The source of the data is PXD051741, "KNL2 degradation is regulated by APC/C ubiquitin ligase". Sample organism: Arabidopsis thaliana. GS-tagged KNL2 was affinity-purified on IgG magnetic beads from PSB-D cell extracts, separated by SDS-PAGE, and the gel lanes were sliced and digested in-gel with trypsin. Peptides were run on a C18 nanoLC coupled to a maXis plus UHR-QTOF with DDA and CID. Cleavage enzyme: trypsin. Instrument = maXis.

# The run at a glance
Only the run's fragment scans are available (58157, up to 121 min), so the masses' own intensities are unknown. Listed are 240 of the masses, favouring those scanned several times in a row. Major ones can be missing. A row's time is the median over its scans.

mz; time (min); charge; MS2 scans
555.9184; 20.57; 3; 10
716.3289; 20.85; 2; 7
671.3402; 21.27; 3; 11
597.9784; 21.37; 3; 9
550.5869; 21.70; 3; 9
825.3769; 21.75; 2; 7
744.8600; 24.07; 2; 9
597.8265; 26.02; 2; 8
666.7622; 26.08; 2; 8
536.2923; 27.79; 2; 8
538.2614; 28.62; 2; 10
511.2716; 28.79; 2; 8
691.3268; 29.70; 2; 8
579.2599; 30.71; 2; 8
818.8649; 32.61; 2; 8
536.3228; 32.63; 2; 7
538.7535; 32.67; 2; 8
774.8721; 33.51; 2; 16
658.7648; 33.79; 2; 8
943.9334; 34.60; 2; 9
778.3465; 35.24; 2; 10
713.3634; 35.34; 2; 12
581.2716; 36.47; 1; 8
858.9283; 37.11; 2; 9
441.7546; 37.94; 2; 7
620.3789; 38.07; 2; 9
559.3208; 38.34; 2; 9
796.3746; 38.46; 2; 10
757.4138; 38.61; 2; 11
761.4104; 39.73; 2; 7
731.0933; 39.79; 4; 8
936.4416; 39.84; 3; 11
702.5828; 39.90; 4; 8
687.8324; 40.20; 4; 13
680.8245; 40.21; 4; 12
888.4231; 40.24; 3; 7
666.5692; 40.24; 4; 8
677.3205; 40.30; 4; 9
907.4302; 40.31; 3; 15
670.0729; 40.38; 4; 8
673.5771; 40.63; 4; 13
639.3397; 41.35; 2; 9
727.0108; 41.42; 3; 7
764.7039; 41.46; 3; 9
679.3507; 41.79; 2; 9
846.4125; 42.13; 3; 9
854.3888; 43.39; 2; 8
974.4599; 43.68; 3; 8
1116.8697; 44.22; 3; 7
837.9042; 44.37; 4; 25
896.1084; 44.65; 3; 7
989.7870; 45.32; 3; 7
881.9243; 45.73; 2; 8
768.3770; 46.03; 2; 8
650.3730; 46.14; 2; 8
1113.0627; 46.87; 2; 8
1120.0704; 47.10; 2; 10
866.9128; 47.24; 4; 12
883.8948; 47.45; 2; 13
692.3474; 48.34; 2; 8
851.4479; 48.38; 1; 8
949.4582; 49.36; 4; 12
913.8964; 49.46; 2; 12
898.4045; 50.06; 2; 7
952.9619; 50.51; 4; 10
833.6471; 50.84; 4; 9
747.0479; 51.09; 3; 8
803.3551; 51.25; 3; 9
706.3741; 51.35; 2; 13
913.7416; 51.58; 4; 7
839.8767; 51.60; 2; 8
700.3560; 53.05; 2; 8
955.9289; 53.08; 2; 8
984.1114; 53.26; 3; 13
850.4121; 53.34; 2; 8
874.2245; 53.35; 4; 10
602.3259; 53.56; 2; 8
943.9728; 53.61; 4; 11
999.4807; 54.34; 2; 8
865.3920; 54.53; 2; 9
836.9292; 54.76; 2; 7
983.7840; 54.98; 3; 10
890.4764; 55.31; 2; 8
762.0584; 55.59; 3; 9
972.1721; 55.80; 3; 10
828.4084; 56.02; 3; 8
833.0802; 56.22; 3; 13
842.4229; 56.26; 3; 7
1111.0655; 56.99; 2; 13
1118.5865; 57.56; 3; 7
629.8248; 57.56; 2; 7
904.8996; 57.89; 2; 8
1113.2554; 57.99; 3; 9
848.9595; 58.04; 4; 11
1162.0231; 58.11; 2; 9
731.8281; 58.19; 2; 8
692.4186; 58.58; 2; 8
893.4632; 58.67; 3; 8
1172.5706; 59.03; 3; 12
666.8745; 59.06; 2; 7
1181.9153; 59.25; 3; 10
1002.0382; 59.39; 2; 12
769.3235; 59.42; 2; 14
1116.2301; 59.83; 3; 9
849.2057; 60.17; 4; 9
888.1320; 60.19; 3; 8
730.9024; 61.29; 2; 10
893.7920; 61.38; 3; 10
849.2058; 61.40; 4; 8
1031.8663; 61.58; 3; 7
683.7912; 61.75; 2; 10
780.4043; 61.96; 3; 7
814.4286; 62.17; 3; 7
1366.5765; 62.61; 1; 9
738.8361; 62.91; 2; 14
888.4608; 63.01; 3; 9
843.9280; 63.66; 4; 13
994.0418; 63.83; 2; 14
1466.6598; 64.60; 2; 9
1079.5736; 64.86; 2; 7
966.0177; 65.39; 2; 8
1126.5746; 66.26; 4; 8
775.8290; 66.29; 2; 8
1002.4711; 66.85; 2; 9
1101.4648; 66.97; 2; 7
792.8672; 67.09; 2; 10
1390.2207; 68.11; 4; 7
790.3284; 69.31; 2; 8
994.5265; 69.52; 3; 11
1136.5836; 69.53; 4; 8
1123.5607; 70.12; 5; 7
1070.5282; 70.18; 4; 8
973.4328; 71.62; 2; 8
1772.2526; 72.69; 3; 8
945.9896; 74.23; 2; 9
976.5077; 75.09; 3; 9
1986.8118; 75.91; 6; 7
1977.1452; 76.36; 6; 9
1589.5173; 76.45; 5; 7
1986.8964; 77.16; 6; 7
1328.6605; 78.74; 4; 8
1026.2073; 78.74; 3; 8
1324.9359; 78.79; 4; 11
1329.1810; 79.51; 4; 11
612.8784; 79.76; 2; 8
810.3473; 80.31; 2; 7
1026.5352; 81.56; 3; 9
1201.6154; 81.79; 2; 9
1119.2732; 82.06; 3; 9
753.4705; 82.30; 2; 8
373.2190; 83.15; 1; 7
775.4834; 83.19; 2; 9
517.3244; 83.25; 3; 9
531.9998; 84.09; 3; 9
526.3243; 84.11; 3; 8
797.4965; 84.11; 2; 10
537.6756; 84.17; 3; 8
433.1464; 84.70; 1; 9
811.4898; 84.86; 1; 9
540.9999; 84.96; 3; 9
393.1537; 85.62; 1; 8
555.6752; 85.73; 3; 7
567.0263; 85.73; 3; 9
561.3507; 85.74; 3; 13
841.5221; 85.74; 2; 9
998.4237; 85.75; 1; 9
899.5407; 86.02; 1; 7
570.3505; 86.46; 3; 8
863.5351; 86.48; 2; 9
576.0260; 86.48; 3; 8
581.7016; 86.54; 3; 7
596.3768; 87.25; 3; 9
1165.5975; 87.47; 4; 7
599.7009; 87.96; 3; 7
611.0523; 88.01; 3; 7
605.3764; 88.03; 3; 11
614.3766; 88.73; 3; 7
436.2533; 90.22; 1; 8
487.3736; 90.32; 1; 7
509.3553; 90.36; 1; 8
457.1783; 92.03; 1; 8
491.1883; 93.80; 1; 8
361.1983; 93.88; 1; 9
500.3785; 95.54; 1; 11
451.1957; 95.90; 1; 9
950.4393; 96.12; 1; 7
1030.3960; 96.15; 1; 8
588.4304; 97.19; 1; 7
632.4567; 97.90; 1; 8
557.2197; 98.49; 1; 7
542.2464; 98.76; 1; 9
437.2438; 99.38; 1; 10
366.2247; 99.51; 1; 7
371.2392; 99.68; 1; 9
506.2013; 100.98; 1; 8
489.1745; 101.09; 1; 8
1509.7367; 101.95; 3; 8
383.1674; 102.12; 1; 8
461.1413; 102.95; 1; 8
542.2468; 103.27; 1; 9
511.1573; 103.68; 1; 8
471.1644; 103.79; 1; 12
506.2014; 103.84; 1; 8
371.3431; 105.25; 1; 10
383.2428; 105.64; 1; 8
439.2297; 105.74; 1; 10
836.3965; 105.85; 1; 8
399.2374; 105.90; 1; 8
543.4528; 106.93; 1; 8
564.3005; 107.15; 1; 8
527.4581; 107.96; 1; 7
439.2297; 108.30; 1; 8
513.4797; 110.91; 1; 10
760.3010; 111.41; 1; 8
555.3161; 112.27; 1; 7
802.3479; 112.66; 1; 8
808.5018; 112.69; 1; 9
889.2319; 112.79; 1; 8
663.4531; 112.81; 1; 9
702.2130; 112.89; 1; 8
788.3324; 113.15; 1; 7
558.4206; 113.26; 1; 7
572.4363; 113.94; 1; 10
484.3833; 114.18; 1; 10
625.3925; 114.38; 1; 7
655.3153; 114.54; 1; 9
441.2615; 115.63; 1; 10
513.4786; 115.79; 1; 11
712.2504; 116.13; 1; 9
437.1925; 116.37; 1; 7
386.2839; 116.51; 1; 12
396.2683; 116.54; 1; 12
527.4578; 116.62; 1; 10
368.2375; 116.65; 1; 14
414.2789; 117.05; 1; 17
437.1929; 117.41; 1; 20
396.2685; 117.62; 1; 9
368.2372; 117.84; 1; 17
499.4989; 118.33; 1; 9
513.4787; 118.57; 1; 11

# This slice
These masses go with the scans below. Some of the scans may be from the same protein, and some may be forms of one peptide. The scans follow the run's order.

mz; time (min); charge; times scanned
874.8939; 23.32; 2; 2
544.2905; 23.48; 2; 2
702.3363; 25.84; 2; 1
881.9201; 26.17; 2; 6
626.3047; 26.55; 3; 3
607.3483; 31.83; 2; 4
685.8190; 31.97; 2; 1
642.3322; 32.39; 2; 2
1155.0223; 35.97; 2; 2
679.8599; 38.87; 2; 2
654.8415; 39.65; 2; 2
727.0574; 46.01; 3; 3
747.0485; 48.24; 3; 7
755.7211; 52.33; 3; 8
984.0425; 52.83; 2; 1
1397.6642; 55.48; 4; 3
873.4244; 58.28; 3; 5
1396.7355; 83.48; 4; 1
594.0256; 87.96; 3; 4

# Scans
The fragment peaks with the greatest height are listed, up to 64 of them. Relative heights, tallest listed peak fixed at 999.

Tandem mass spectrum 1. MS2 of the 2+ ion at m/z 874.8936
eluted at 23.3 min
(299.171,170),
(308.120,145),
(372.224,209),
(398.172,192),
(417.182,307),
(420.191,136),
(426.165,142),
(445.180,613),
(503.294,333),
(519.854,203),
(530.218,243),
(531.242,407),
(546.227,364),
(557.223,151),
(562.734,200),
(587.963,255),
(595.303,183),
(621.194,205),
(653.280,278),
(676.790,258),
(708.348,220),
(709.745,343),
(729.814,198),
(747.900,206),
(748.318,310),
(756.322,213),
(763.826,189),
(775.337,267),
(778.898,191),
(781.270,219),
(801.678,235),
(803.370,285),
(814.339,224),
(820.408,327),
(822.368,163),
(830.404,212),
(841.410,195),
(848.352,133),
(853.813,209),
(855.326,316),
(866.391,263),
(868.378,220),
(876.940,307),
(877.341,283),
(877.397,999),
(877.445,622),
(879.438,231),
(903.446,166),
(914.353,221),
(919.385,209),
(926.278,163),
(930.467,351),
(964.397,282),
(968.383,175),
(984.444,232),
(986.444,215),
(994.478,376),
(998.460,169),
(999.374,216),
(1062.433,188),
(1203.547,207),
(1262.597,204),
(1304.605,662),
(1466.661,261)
Explained peaks: {"y4+": 503.294, "y8+": 903.446, "y11+ +GNE": 1203.547, "y12+ +T": 1304.605, "b4+": 445.180, "b5+ +T": 546.227, "y3-NH3+": 372.224, "a4+": 417.182, "precursor-NH3++": 866.391}
Best match: GSHYTGNEDDAVNTIR
Confidence in the match: fairly high

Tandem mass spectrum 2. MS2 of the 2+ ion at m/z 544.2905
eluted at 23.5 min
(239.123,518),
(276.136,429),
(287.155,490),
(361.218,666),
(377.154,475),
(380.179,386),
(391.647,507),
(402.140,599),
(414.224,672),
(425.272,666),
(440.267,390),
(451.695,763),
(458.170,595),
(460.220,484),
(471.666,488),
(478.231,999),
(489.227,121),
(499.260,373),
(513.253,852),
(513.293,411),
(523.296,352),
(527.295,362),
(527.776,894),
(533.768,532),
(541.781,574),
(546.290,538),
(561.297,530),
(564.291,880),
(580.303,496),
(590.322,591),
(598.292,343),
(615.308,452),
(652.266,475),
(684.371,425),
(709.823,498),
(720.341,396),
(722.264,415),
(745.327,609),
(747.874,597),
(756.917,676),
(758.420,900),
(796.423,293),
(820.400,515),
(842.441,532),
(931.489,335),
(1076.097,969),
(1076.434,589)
Explained peaks: none made
Best match: no reliable match

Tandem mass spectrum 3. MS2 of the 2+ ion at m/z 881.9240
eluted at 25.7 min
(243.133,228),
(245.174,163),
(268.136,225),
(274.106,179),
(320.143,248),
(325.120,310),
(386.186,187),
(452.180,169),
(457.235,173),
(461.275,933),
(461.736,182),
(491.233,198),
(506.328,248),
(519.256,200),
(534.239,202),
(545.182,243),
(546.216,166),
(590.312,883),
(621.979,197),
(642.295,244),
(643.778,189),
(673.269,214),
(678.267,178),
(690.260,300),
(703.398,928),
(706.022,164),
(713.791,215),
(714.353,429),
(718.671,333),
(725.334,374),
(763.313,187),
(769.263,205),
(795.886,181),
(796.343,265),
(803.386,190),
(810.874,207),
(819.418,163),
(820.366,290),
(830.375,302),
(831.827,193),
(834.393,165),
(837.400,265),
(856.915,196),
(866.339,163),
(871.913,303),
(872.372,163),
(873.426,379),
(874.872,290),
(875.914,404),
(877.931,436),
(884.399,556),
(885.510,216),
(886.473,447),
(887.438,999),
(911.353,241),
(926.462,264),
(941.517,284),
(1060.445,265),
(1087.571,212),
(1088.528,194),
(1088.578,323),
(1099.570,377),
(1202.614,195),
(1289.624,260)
Explained peaks: {"y4+": 461.275, "y5+ +E": 590.312, "y6+ +L": 703.398, "y9+ +QQQ": 1087.571, "y10+ +D": 1202.614, "y11+ +S": 1289.624, "b2+ +LE": 243.133, "b10+": 1060.445, "y8-H2O+": 941.517, "precursor-NH3++": 873.426}
Best match: LEGSSSDQQQLETNVK
Confidence in the match: fairly high

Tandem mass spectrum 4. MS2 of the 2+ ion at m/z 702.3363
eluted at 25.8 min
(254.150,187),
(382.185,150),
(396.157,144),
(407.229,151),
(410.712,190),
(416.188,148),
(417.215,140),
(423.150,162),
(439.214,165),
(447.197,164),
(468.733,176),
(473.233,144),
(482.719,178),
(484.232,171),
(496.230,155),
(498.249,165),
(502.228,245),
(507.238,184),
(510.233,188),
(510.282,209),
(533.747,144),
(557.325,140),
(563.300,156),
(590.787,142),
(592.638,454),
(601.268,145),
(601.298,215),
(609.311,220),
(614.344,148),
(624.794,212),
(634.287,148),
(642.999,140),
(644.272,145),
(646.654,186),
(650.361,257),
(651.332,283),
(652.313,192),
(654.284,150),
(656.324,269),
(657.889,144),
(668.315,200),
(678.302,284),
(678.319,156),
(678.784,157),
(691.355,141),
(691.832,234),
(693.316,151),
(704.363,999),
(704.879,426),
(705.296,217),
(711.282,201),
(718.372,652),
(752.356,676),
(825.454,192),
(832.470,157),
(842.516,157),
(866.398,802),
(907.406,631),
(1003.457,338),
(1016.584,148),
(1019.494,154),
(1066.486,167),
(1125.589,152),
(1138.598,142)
Explained peaks: {"y6+": 752.356, "y7+ +N": 866.398, "y8+ +H": 1003.457, "y8++": 502.228, "b3+ +VGP": 254.150, "b6+ +FHN": 652.313, "b10+": 1066.486, "b10++": 533.747, "precursor-H2O++": 693.316}
Best match: VGPFHNPSETYR
Confidence in the match: fairly high

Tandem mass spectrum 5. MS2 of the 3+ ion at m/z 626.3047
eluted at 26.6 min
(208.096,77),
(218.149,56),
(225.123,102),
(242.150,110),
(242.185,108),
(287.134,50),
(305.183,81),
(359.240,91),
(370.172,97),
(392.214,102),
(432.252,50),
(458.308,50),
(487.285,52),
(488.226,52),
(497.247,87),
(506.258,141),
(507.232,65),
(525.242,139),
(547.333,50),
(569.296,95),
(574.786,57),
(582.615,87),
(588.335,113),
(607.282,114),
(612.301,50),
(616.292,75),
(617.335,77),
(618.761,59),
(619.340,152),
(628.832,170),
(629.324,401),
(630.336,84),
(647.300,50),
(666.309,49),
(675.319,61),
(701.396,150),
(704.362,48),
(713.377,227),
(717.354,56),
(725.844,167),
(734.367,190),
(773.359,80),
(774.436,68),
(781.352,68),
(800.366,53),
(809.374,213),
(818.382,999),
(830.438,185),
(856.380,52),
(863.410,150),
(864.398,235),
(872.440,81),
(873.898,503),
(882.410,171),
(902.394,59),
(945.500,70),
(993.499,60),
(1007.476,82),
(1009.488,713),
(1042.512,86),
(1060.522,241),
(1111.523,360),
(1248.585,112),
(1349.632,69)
Explained peaks: {"y2+ +AK": 218.149, "y3+ +S": 305.183, "y4+ +S": 392.214, "y5+ +N": 506.258, "y6+ +L": 619.340, "y7+ +D": 734.367, "y8+ +E": 863.410, "y10+ +TF": 1111.523, "y11+ +H": 1248.585, "y12+ +T": 1349.632, "y12++": 675.319, "y13++ +T": 725.844, "y15++ +GQ": 818.382, "y16++ +Q": 882.410, "b2+ +IQ": 242.150, "b6+": 629.324, "y12-H2O++": 666.309, "y14-NH3++": 781.352, "y15-H2O++": 809.374, "y16-NH3++": 873.898, "b2-NH3+": 225.123, "b6-NH3+": 612.301, "int(GQT)": 287.134}
Best match: IQGQTTHTFEDLNSSAK
Confidence in the match: high

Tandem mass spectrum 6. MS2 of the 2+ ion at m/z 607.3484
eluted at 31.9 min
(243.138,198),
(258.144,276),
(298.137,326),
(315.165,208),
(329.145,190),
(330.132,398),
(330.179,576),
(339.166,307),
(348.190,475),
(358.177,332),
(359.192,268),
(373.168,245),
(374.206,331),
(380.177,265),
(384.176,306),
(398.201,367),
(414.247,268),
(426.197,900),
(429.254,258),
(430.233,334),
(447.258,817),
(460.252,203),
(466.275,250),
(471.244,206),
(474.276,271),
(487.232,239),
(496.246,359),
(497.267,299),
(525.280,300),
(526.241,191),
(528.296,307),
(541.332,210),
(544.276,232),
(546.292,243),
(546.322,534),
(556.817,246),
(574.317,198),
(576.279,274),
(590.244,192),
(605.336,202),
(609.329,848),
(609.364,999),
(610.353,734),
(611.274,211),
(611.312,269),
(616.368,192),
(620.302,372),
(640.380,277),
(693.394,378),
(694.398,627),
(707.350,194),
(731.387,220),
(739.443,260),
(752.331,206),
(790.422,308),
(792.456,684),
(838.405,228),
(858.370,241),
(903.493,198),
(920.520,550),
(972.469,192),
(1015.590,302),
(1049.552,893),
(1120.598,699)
Explained peaks: {"y6+": 640.380, "y7+ +V": 739.443, "y9+ +YL": 1015.590, "y10++ +P": 556.817, "b5+": 574.317, "a5+": 546.322}
Best match: TPYLVLSGHVK
Confidence in the match: low

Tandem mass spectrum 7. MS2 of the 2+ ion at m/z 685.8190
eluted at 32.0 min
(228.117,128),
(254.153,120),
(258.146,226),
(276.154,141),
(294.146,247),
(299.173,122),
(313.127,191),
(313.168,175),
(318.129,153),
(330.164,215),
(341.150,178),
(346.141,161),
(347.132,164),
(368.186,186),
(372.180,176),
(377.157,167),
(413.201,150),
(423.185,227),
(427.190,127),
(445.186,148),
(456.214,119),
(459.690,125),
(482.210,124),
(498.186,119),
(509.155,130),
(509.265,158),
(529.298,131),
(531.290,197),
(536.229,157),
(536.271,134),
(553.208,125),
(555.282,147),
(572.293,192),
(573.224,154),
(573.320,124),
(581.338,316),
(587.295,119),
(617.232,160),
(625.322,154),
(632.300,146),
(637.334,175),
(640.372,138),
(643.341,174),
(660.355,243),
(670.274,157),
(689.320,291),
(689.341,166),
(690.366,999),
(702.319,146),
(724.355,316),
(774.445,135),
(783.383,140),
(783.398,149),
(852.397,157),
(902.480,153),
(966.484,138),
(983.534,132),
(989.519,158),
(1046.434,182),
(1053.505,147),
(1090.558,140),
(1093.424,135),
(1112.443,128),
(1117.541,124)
Explained peaks: {"y2+ +M[Oxidation]K": 294.146, "y3+ +E": 423.185, "y4+ +L": 536.271, "y5+ +T": 637.334, "y6+ +S": 724.355, "y8+ +EL": 966.484, "y9+ +S": 1053.505, "b3+ +SET": 318.129, "y5-CH4SO+": 573.320, "y6-CH4SO+": 660.355, "y8-CH4SO+": 902.480, "y10-CH4SO+": 1090.558}
Best match: SETSELSTLEM[Oxidation]K
Confidence in the match: fairly high

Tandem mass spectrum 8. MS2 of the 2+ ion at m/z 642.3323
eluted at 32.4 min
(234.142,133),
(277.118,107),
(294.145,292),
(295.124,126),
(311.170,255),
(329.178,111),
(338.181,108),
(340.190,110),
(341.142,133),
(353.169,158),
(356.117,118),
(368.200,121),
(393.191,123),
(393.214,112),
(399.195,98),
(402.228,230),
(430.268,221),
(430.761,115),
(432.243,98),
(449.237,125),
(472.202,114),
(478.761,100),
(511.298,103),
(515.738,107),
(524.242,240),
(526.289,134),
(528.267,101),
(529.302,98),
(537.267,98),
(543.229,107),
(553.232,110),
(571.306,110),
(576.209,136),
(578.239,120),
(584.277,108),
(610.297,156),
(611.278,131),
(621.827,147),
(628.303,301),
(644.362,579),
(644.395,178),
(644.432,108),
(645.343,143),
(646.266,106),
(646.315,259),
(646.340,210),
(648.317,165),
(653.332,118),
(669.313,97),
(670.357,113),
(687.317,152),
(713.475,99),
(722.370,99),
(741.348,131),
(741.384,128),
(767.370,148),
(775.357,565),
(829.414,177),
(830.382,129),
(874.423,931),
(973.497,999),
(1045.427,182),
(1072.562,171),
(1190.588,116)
Explained peaks: {"y5+": 646.315, "y6+ +E": 775.357, "y7+ +V": 874.423, "y8+ +V": 973.497, "y9+ +V": 1072.562, "b3+ +NPV": 311.170, "y5-H2O+": 628.303, "y9-NH3++": 528.267, "b3-NH3+": 294.145, "b4-NH3+": 393.214, "int(VENE)": 472.202}
Best match: NPVVVENELDR
Confidence in the match: high

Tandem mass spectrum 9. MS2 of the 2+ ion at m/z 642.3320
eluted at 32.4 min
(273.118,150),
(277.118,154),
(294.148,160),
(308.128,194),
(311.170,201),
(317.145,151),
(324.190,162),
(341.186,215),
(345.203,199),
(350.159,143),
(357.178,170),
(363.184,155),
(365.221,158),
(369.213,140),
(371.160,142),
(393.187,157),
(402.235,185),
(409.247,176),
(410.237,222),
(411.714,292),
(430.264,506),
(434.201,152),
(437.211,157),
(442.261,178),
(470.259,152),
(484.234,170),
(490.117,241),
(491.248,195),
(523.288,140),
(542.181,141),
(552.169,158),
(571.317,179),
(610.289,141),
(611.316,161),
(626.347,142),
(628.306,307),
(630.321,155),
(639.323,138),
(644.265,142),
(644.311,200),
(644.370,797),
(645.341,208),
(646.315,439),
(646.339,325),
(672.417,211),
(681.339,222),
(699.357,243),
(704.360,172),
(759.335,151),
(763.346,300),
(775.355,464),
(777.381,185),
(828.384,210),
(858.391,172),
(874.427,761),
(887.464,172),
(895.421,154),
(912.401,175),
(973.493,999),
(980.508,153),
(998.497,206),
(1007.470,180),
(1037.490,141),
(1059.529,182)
Same precursor as scan 8 and at about the same time. Recurring here: scan 8's b3+, y5+, y6+, y7+ and y8+.
Explained peaks: {"y5+": 646.315, "y6+ +E": 775.355, "y7+ +V": 874.427, "y8+ +V": 973.493, "b3+ +NPV": 311.170, "b4+ +V": 410.237, "y2-NH3+": 273.118, "y5-H2O+": 628.306, "b3-NH3+": 294.148, "int(NEL)": 357.178}
Best match: NPVVVENELDR
Confidence in the match: fairly high

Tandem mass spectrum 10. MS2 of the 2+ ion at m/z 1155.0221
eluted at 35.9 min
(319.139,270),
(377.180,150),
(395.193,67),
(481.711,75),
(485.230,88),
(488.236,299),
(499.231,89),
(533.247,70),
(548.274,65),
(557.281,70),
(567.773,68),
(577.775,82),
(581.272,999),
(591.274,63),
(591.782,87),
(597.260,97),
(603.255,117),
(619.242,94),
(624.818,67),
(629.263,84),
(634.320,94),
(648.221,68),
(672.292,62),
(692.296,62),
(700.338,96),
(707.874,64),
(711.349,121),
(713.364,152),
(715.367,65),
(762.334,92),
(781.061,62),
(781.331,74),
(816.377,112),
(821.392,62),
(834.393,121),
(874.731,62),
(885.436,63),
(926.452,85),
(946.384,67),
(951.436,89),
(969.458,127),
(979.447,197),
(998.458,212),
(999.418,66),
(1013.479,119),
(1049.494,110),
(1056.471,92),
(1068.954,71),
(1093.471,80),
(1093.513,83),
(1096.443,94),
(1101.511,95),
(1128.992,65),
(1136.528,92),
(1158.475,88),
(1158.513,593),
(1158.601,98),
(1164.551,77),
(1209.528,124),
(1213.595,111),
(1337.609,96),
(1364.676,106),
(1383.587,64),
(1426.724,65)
Explained peaks: {"y4+": 488.236, "y8+": 926.452, "y9+ +S": 1013.479, "y11+ +IS": 1213.595, "b10+": 1096.443, "b11+ +I": 1209.528, "b13+ +SS": 1383.587}
Best match: YSDEADTQSVISSPQNVPEDK
Confidence in the match: fairly high

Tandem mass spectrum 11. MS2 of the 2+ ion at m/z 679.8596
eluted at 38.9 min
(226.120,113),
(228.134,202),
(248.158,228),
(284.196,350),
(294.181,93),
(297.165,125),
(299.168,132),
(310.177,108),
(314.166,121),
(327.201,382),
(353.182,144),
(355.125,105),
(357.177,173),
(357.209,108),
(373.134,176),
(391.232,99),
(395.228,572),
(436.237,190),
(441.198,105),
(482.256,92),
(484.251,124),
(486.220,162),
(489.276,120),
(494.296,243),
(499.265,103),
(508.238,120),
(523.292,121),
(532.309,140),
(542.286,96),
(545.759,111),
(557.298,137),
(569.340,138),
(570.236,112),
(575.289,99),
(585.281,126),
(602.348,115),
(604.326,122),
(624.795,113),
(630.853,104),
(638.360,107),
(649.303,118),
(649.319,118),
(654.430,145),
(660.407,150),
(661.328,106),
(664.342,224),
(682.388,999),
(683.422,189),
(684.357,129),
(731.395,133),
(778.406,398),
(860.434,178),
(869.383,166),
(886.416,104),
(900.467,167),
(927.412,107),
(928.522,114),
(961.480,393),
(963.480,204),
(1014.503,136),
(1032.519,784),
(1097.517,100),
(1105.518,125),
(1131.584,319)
Explained peaks: {"y5+": 602.348, "y6+ +E": 731.395, "y7+ +E": 860.434, "y8+ +T": 961.480, "y9+ +A": 1032.519, "y10+ +V": 1131.584, "b2+ +NL": 228.134, "b3+ +V": 327.201, "y3-NH3+": 357.209, "y9-H2O+": 1014.503, "b3-NH3+": 310.177, "b5-NH3+": 482.256, "int(LVA)": 284.196}
Best match: NLVATEEDINLK
Confidence in the match: high

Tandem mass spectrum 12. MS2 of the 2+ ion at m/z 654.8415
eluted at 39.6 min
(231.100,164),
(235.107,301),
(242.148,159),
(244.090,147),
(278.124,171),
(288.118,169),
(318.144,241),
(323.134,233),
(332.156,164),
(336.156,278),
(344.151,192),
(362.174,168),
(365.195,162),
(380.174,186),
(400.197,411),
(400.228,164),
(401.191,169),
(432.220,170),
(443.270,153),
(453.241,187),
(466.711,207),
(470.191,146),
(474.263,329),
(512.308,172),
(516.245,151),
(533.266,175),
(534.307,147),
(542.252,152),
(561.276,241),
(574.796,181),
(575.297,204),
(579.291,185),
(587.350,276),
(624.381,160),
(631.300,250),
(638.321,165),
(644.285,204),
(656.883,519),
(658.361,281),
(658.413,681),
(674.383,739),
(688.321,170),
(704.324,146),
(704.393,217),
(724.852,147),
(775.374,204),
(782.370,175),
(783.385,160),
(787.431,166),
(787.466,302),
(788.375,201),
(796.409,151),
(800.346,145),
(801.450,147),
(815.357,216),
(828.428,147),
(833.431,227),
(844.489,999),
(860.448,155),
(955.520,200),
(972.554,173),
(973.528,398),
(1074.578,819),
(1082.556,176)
Explained peaks: {"y4+": 474.263, "y5+ +I": 587.350, "y6+ +S": 674.383, "y7+ +L": 787.466, "y8+ +G": 844.489, "y9+ +E": 973.528, "y10+ +T": 1074.578, "b2+ +AY": 235.107, "b3+ +T": 336.156, "y9-H2O+": 955.520, "b3-H2O+": 318.144, "b7-H2O+": 704.324, "int(TEG)": 288.118}
Best match: AYTEGLSIAVER
Confidence in the match: high

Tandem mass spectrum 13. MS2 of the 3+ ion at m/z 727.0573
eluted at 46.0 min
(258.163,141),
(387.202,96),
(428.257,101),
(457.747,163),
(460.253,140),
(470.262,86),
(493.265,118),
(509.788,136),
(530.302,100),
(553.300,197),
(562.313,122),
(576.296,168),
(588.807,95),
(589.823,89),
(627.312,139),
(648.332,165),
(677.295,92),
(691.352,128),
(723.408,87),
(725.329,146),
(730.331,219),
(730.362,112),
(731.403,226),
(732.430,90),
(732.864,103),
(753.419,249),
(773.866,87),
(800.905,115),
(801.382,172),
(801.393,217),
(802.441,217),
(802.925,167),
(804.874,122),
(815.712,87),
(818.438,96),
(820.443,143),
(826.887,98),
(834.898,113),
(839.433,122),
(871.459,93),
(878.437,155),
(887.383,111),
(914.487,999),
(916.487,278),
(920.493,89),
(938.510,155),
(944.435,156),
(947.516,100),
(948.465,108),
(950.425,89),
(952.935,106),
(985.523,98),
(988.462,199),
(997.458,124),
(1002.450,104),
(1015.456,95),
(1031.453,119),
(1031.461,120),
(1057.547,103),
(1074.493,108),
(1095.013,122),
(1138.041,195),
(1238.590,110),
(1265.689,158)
Explained peaks: {"y4+": 576.296, "y8+": 914.487, "y8++": 457.747, "y9+ +A": 985.523, "y9++": 493.265, "b4+": 428.257, "b7+ +PID": 753.419, "b11++": 562.313, "b13+ +AA": 1265.689, "b17++": 802.441, "b9-NH3+": 920.493, "b9-H2O++": 460.253, "b10-H2O++": 509.788, "b11-H2O++": 553.300}
Best match: SAIRPIDPSVSAAPGLAQLC[Carbamidomethyl]R
Confidence in the match: fairly high

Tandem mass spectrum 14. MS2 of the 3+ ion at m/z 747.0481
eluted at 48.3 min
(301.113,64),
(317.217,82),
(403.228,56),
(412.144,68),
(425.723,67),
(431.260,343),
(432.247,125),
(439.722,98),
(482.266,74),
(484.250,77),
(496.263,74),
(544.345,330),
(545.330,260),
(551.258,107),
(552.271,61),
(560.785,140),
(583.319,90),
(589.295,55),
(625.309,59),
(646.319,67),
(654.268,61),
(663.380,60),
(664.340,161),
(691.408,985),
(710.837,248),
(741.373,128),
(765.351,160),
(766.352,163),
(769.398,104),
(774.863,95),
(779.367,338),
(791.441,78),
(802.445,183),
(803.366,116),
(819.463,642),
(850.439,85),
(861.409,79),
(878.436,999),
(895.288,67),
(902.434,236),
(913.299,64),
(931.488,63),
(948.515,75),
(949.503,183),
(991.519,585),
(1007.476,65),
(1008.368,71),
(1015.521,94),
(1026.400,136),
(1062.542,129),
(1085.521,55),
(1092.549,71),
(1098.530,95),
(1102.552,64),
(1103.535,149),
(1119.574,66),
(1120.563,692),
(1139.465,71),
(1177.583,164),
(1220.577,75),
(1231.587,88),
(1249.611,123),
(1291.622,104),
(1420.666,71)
Explained peaks: {"y7+": 819.463, "b11+": 1177.583, "b11++": 589.295, "b14+ +DAG": 1420.666, "b14++": 710.837, "y7-NH3+": 802.445, "precursor-NH3+++": 741.373}
Best match: DVEHNAADVIIDAGGTWKVTK
Confidence in the match: low

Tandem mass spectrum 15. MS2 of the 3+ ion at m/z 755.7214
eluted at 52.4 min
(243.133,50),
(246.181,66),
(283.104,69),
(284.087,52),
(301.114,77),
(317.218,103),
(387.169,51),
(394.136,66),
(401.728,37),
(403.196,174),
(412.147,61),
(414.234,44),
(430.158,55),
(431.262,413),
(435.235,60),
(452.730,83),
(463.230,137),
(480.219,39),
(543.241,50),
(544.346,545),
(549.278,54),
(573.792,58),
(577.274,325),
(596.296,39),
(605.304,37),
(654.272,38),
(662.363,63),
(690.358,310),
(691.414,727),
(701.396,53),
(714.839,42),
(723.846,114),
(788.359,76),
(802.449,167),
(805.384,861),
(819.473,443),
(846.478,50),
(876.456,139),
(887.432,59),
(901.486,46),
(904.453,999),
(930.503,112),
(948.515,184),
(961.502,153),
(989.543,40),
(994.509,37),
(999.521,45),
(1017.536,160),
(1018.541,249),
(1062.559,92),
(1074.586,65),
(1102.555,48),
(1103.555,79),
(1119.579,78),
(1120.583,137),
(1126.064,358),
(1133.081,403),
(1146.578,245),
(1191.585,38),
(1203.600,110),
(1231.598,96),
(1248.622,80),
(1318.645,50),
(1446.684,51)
Explained peaks: none made
Best match: no peptide assigned

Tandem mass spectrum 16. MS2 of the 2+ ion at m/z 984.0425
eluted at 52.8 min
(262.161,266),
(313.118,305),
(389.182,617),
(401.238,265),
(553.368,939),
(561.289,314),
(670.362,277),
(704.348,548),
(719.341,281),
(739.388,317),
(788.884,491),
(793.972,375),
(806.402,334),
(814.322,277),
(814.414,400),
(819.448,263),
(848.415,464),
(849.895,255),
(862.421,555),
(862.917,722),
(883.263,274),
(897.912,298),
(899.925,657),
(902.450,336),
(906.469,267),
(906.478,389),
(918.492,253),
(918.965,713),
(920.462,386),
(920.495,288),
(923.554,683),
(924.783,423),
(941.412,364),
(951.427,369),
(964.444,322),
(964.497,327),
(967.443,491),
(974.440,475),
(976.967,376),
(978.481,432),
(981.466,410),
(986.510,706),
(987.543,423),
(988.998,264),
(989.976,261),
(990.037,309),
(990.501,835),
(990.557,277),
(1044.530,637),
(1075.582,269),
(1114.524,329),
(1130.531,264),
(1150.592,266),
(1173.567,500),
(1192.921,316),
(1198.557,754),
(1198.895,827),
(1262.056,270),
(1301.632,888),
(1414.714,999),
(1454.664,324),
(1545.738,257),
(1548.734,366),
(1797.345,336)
Explained peaks: {"y11+": 1044.530, "y12+ +E": 1173.567, "y13+ +Q": 1301.632, "y14+ +I": 1414.714, "y16++ +NV": 814.414, "b5+": 553.368, "b8+ +IQE": 923.554, "y18-H2O++": 918.492}
Best match: LLINVIQEGPVQVSGGESK
Confidence in the match: fairly high

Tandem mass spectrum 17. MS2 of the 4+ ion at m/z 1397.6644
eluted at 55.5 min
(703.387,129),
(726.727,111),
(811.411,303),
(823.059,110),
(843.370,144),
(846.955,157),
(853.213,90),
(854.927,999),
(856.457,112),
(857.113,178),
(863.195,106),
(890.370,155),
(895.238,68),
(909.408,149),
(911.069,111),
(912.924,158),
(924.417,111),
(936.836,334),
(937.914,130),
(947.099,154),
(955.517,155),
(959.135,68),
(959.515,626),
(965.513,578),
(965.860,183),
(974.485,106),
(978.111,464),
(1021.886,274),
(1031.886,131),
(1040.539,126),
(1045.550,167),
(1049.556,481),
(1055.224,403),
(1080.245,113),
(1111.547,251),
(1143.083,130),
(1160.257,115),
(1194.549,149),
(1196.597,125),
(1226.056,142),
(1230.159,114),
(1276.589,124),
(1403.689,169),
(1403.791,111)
Explained peaks: none made
Best match: unidentified

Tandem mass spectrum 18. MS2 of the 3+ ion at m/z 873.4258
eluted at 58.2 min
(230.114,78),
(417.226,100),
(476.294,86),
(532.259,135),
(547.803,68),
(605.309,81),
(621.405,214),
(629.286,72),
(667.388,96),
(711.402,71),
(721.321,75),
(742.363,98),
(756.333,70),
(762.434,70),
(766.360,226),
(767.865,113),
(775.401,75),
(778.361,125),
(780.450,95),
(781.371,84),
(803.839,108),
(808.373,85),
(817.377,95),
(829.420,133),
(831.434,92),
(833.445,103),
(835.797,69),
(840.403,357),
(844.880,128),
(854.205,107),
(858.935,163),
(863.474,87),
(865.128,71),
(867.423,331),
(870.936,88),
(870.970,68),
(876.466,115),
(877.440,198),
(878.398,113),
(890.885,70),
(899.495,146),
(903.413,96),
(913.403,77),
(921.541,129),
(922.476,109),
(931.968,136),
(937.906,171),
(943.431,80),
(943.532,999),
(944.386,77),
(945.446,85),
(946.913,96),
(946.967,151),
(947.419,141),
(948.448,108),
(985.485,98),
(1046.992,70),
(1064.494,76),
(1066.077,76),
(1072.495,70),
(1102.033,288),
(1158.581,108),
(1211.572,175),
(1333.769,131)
Explained peaks: {"y8+": 762.434, "y9+ +H": 899.495, "y18++": 931.968, "y20++ +DD": 1046.992, "y23++ +SLE": 1211.572, "y24+++ +P": 840.403, "b7+": 756.333, "b8+ +F": 903.413, "precursor-H2O+++": 867.423}
Best match: VPSLEDDFGPEAGEYLHTVTLGSGK
Confidence in the match: fairly high

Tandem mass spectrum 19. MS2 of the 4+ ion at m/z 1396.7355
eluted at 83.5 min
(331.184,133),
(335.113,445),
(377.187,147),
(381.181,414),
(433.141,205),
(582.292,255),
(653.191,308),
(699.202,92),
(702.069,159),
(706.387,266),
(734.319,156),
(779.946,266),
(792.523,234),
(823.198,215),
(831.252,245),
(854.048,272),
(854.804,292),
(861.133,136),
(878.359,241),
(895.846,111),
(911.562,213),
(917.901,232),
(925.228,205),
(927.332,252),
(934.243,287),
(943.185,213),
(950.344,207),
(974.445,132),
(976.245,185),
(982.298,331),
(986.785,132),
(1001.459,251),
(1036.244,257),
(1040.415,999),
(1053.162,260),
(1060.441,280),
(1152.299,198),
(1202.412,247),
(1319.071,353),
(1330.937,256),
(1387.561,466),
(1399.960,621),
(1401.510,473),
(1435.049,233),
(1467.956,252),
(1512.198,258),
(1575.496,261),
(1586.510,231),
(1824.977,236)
Explained peaks: none made
Best match: no confident match

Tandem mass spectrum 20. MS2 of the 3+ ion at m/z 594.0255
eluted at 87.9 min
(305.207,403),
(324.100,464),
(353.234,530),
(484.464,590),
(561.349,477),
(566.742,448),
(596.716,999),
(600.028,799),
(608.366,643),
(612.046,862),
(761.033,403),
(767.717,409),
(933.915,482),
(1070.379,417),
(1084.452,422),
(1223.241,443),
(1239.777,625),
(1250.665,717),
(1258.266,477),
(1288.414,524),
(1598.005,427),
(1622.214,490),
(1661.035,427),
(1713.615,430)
Explained peaks: none made
Best match: no confident match

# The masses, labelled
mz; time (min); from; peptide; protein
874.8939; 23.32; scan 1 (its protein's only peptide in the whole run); GSHYTGNEDDAVNTIR; EDR1 (rests on one peptide)
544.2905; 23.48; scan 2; no label; -
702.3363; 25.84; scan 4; VGPFHNPSETYR; TMN2 (or a close relative)
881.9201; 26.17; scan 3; LEGSSSDQQQLETNVK; Kinesin motor domain-containing protein (A0A178VBG5)
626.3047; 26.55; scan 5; IQGQTTHTFEDLNSSAK; DOT2
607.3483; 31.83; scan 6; TPYLVLSGHVK (only a guess); DOT2, if the peptide is right
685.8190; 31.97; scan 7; SETSELSTLEM[Oxidation]K; CRWN4
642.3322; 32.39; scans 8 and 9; NPVVVENELDR; Kinesin motor domain-containing protein (A0A178VBG5)
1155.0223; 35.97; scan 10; YSDEADTQSVISSPQNVPEDK; CRWN4
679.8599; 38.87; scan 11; NLVATEEDINLK; a variant or close relative of CRWN4
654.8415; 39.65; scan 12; AYTEGLSIAVER; CRWN4
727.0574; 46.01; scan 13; SAIRPIDPSVSAAPGLAQLC[Carbamidomethyl]R; TSN1
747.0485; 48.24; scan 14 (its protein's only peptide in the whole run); DVEHNAADVIIDAGGTWKVTK (uncertain); PIAL2, if the peptide is right (rests on one peptide)
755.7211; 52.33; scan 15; no label; -
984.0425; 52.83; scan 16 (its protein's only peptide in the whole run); LLINVIQEGPVQVSGGESK; T-complex protein 11 (O23129) (rests on one peptide)
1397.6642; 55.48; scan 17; no label; -
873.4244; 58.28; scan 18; VPSLEDDFGPEAGEYLHTVTLGSGK; TSN1
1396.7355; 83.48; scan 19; no label; -
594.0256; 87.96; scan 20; probably a PEG-type polymer or detergent, one of a series 44.026 Da apart in neutral mass; -

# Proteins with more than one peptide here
- Scans 3, 8 and 9: 2 peptides of Kinesin motor domain-containing protein (AXX17_At3g09960, A0A178VBG5). These scans cover residues 529-539 and 985-1000 of its 1272 residues.
- Scans 7, 10, 11 and 12: 4 peptides of Protein CROWDED NUCLEI 4 (CRWN4, Q9FLH0) or of its close relatives.
- Scans 13 and 18: 2 peptides of Ribonuclease TUDOR 1 (TSN1, Q8VZG7). These scans cover residues 835-855 and 861-885 of its 991 residues.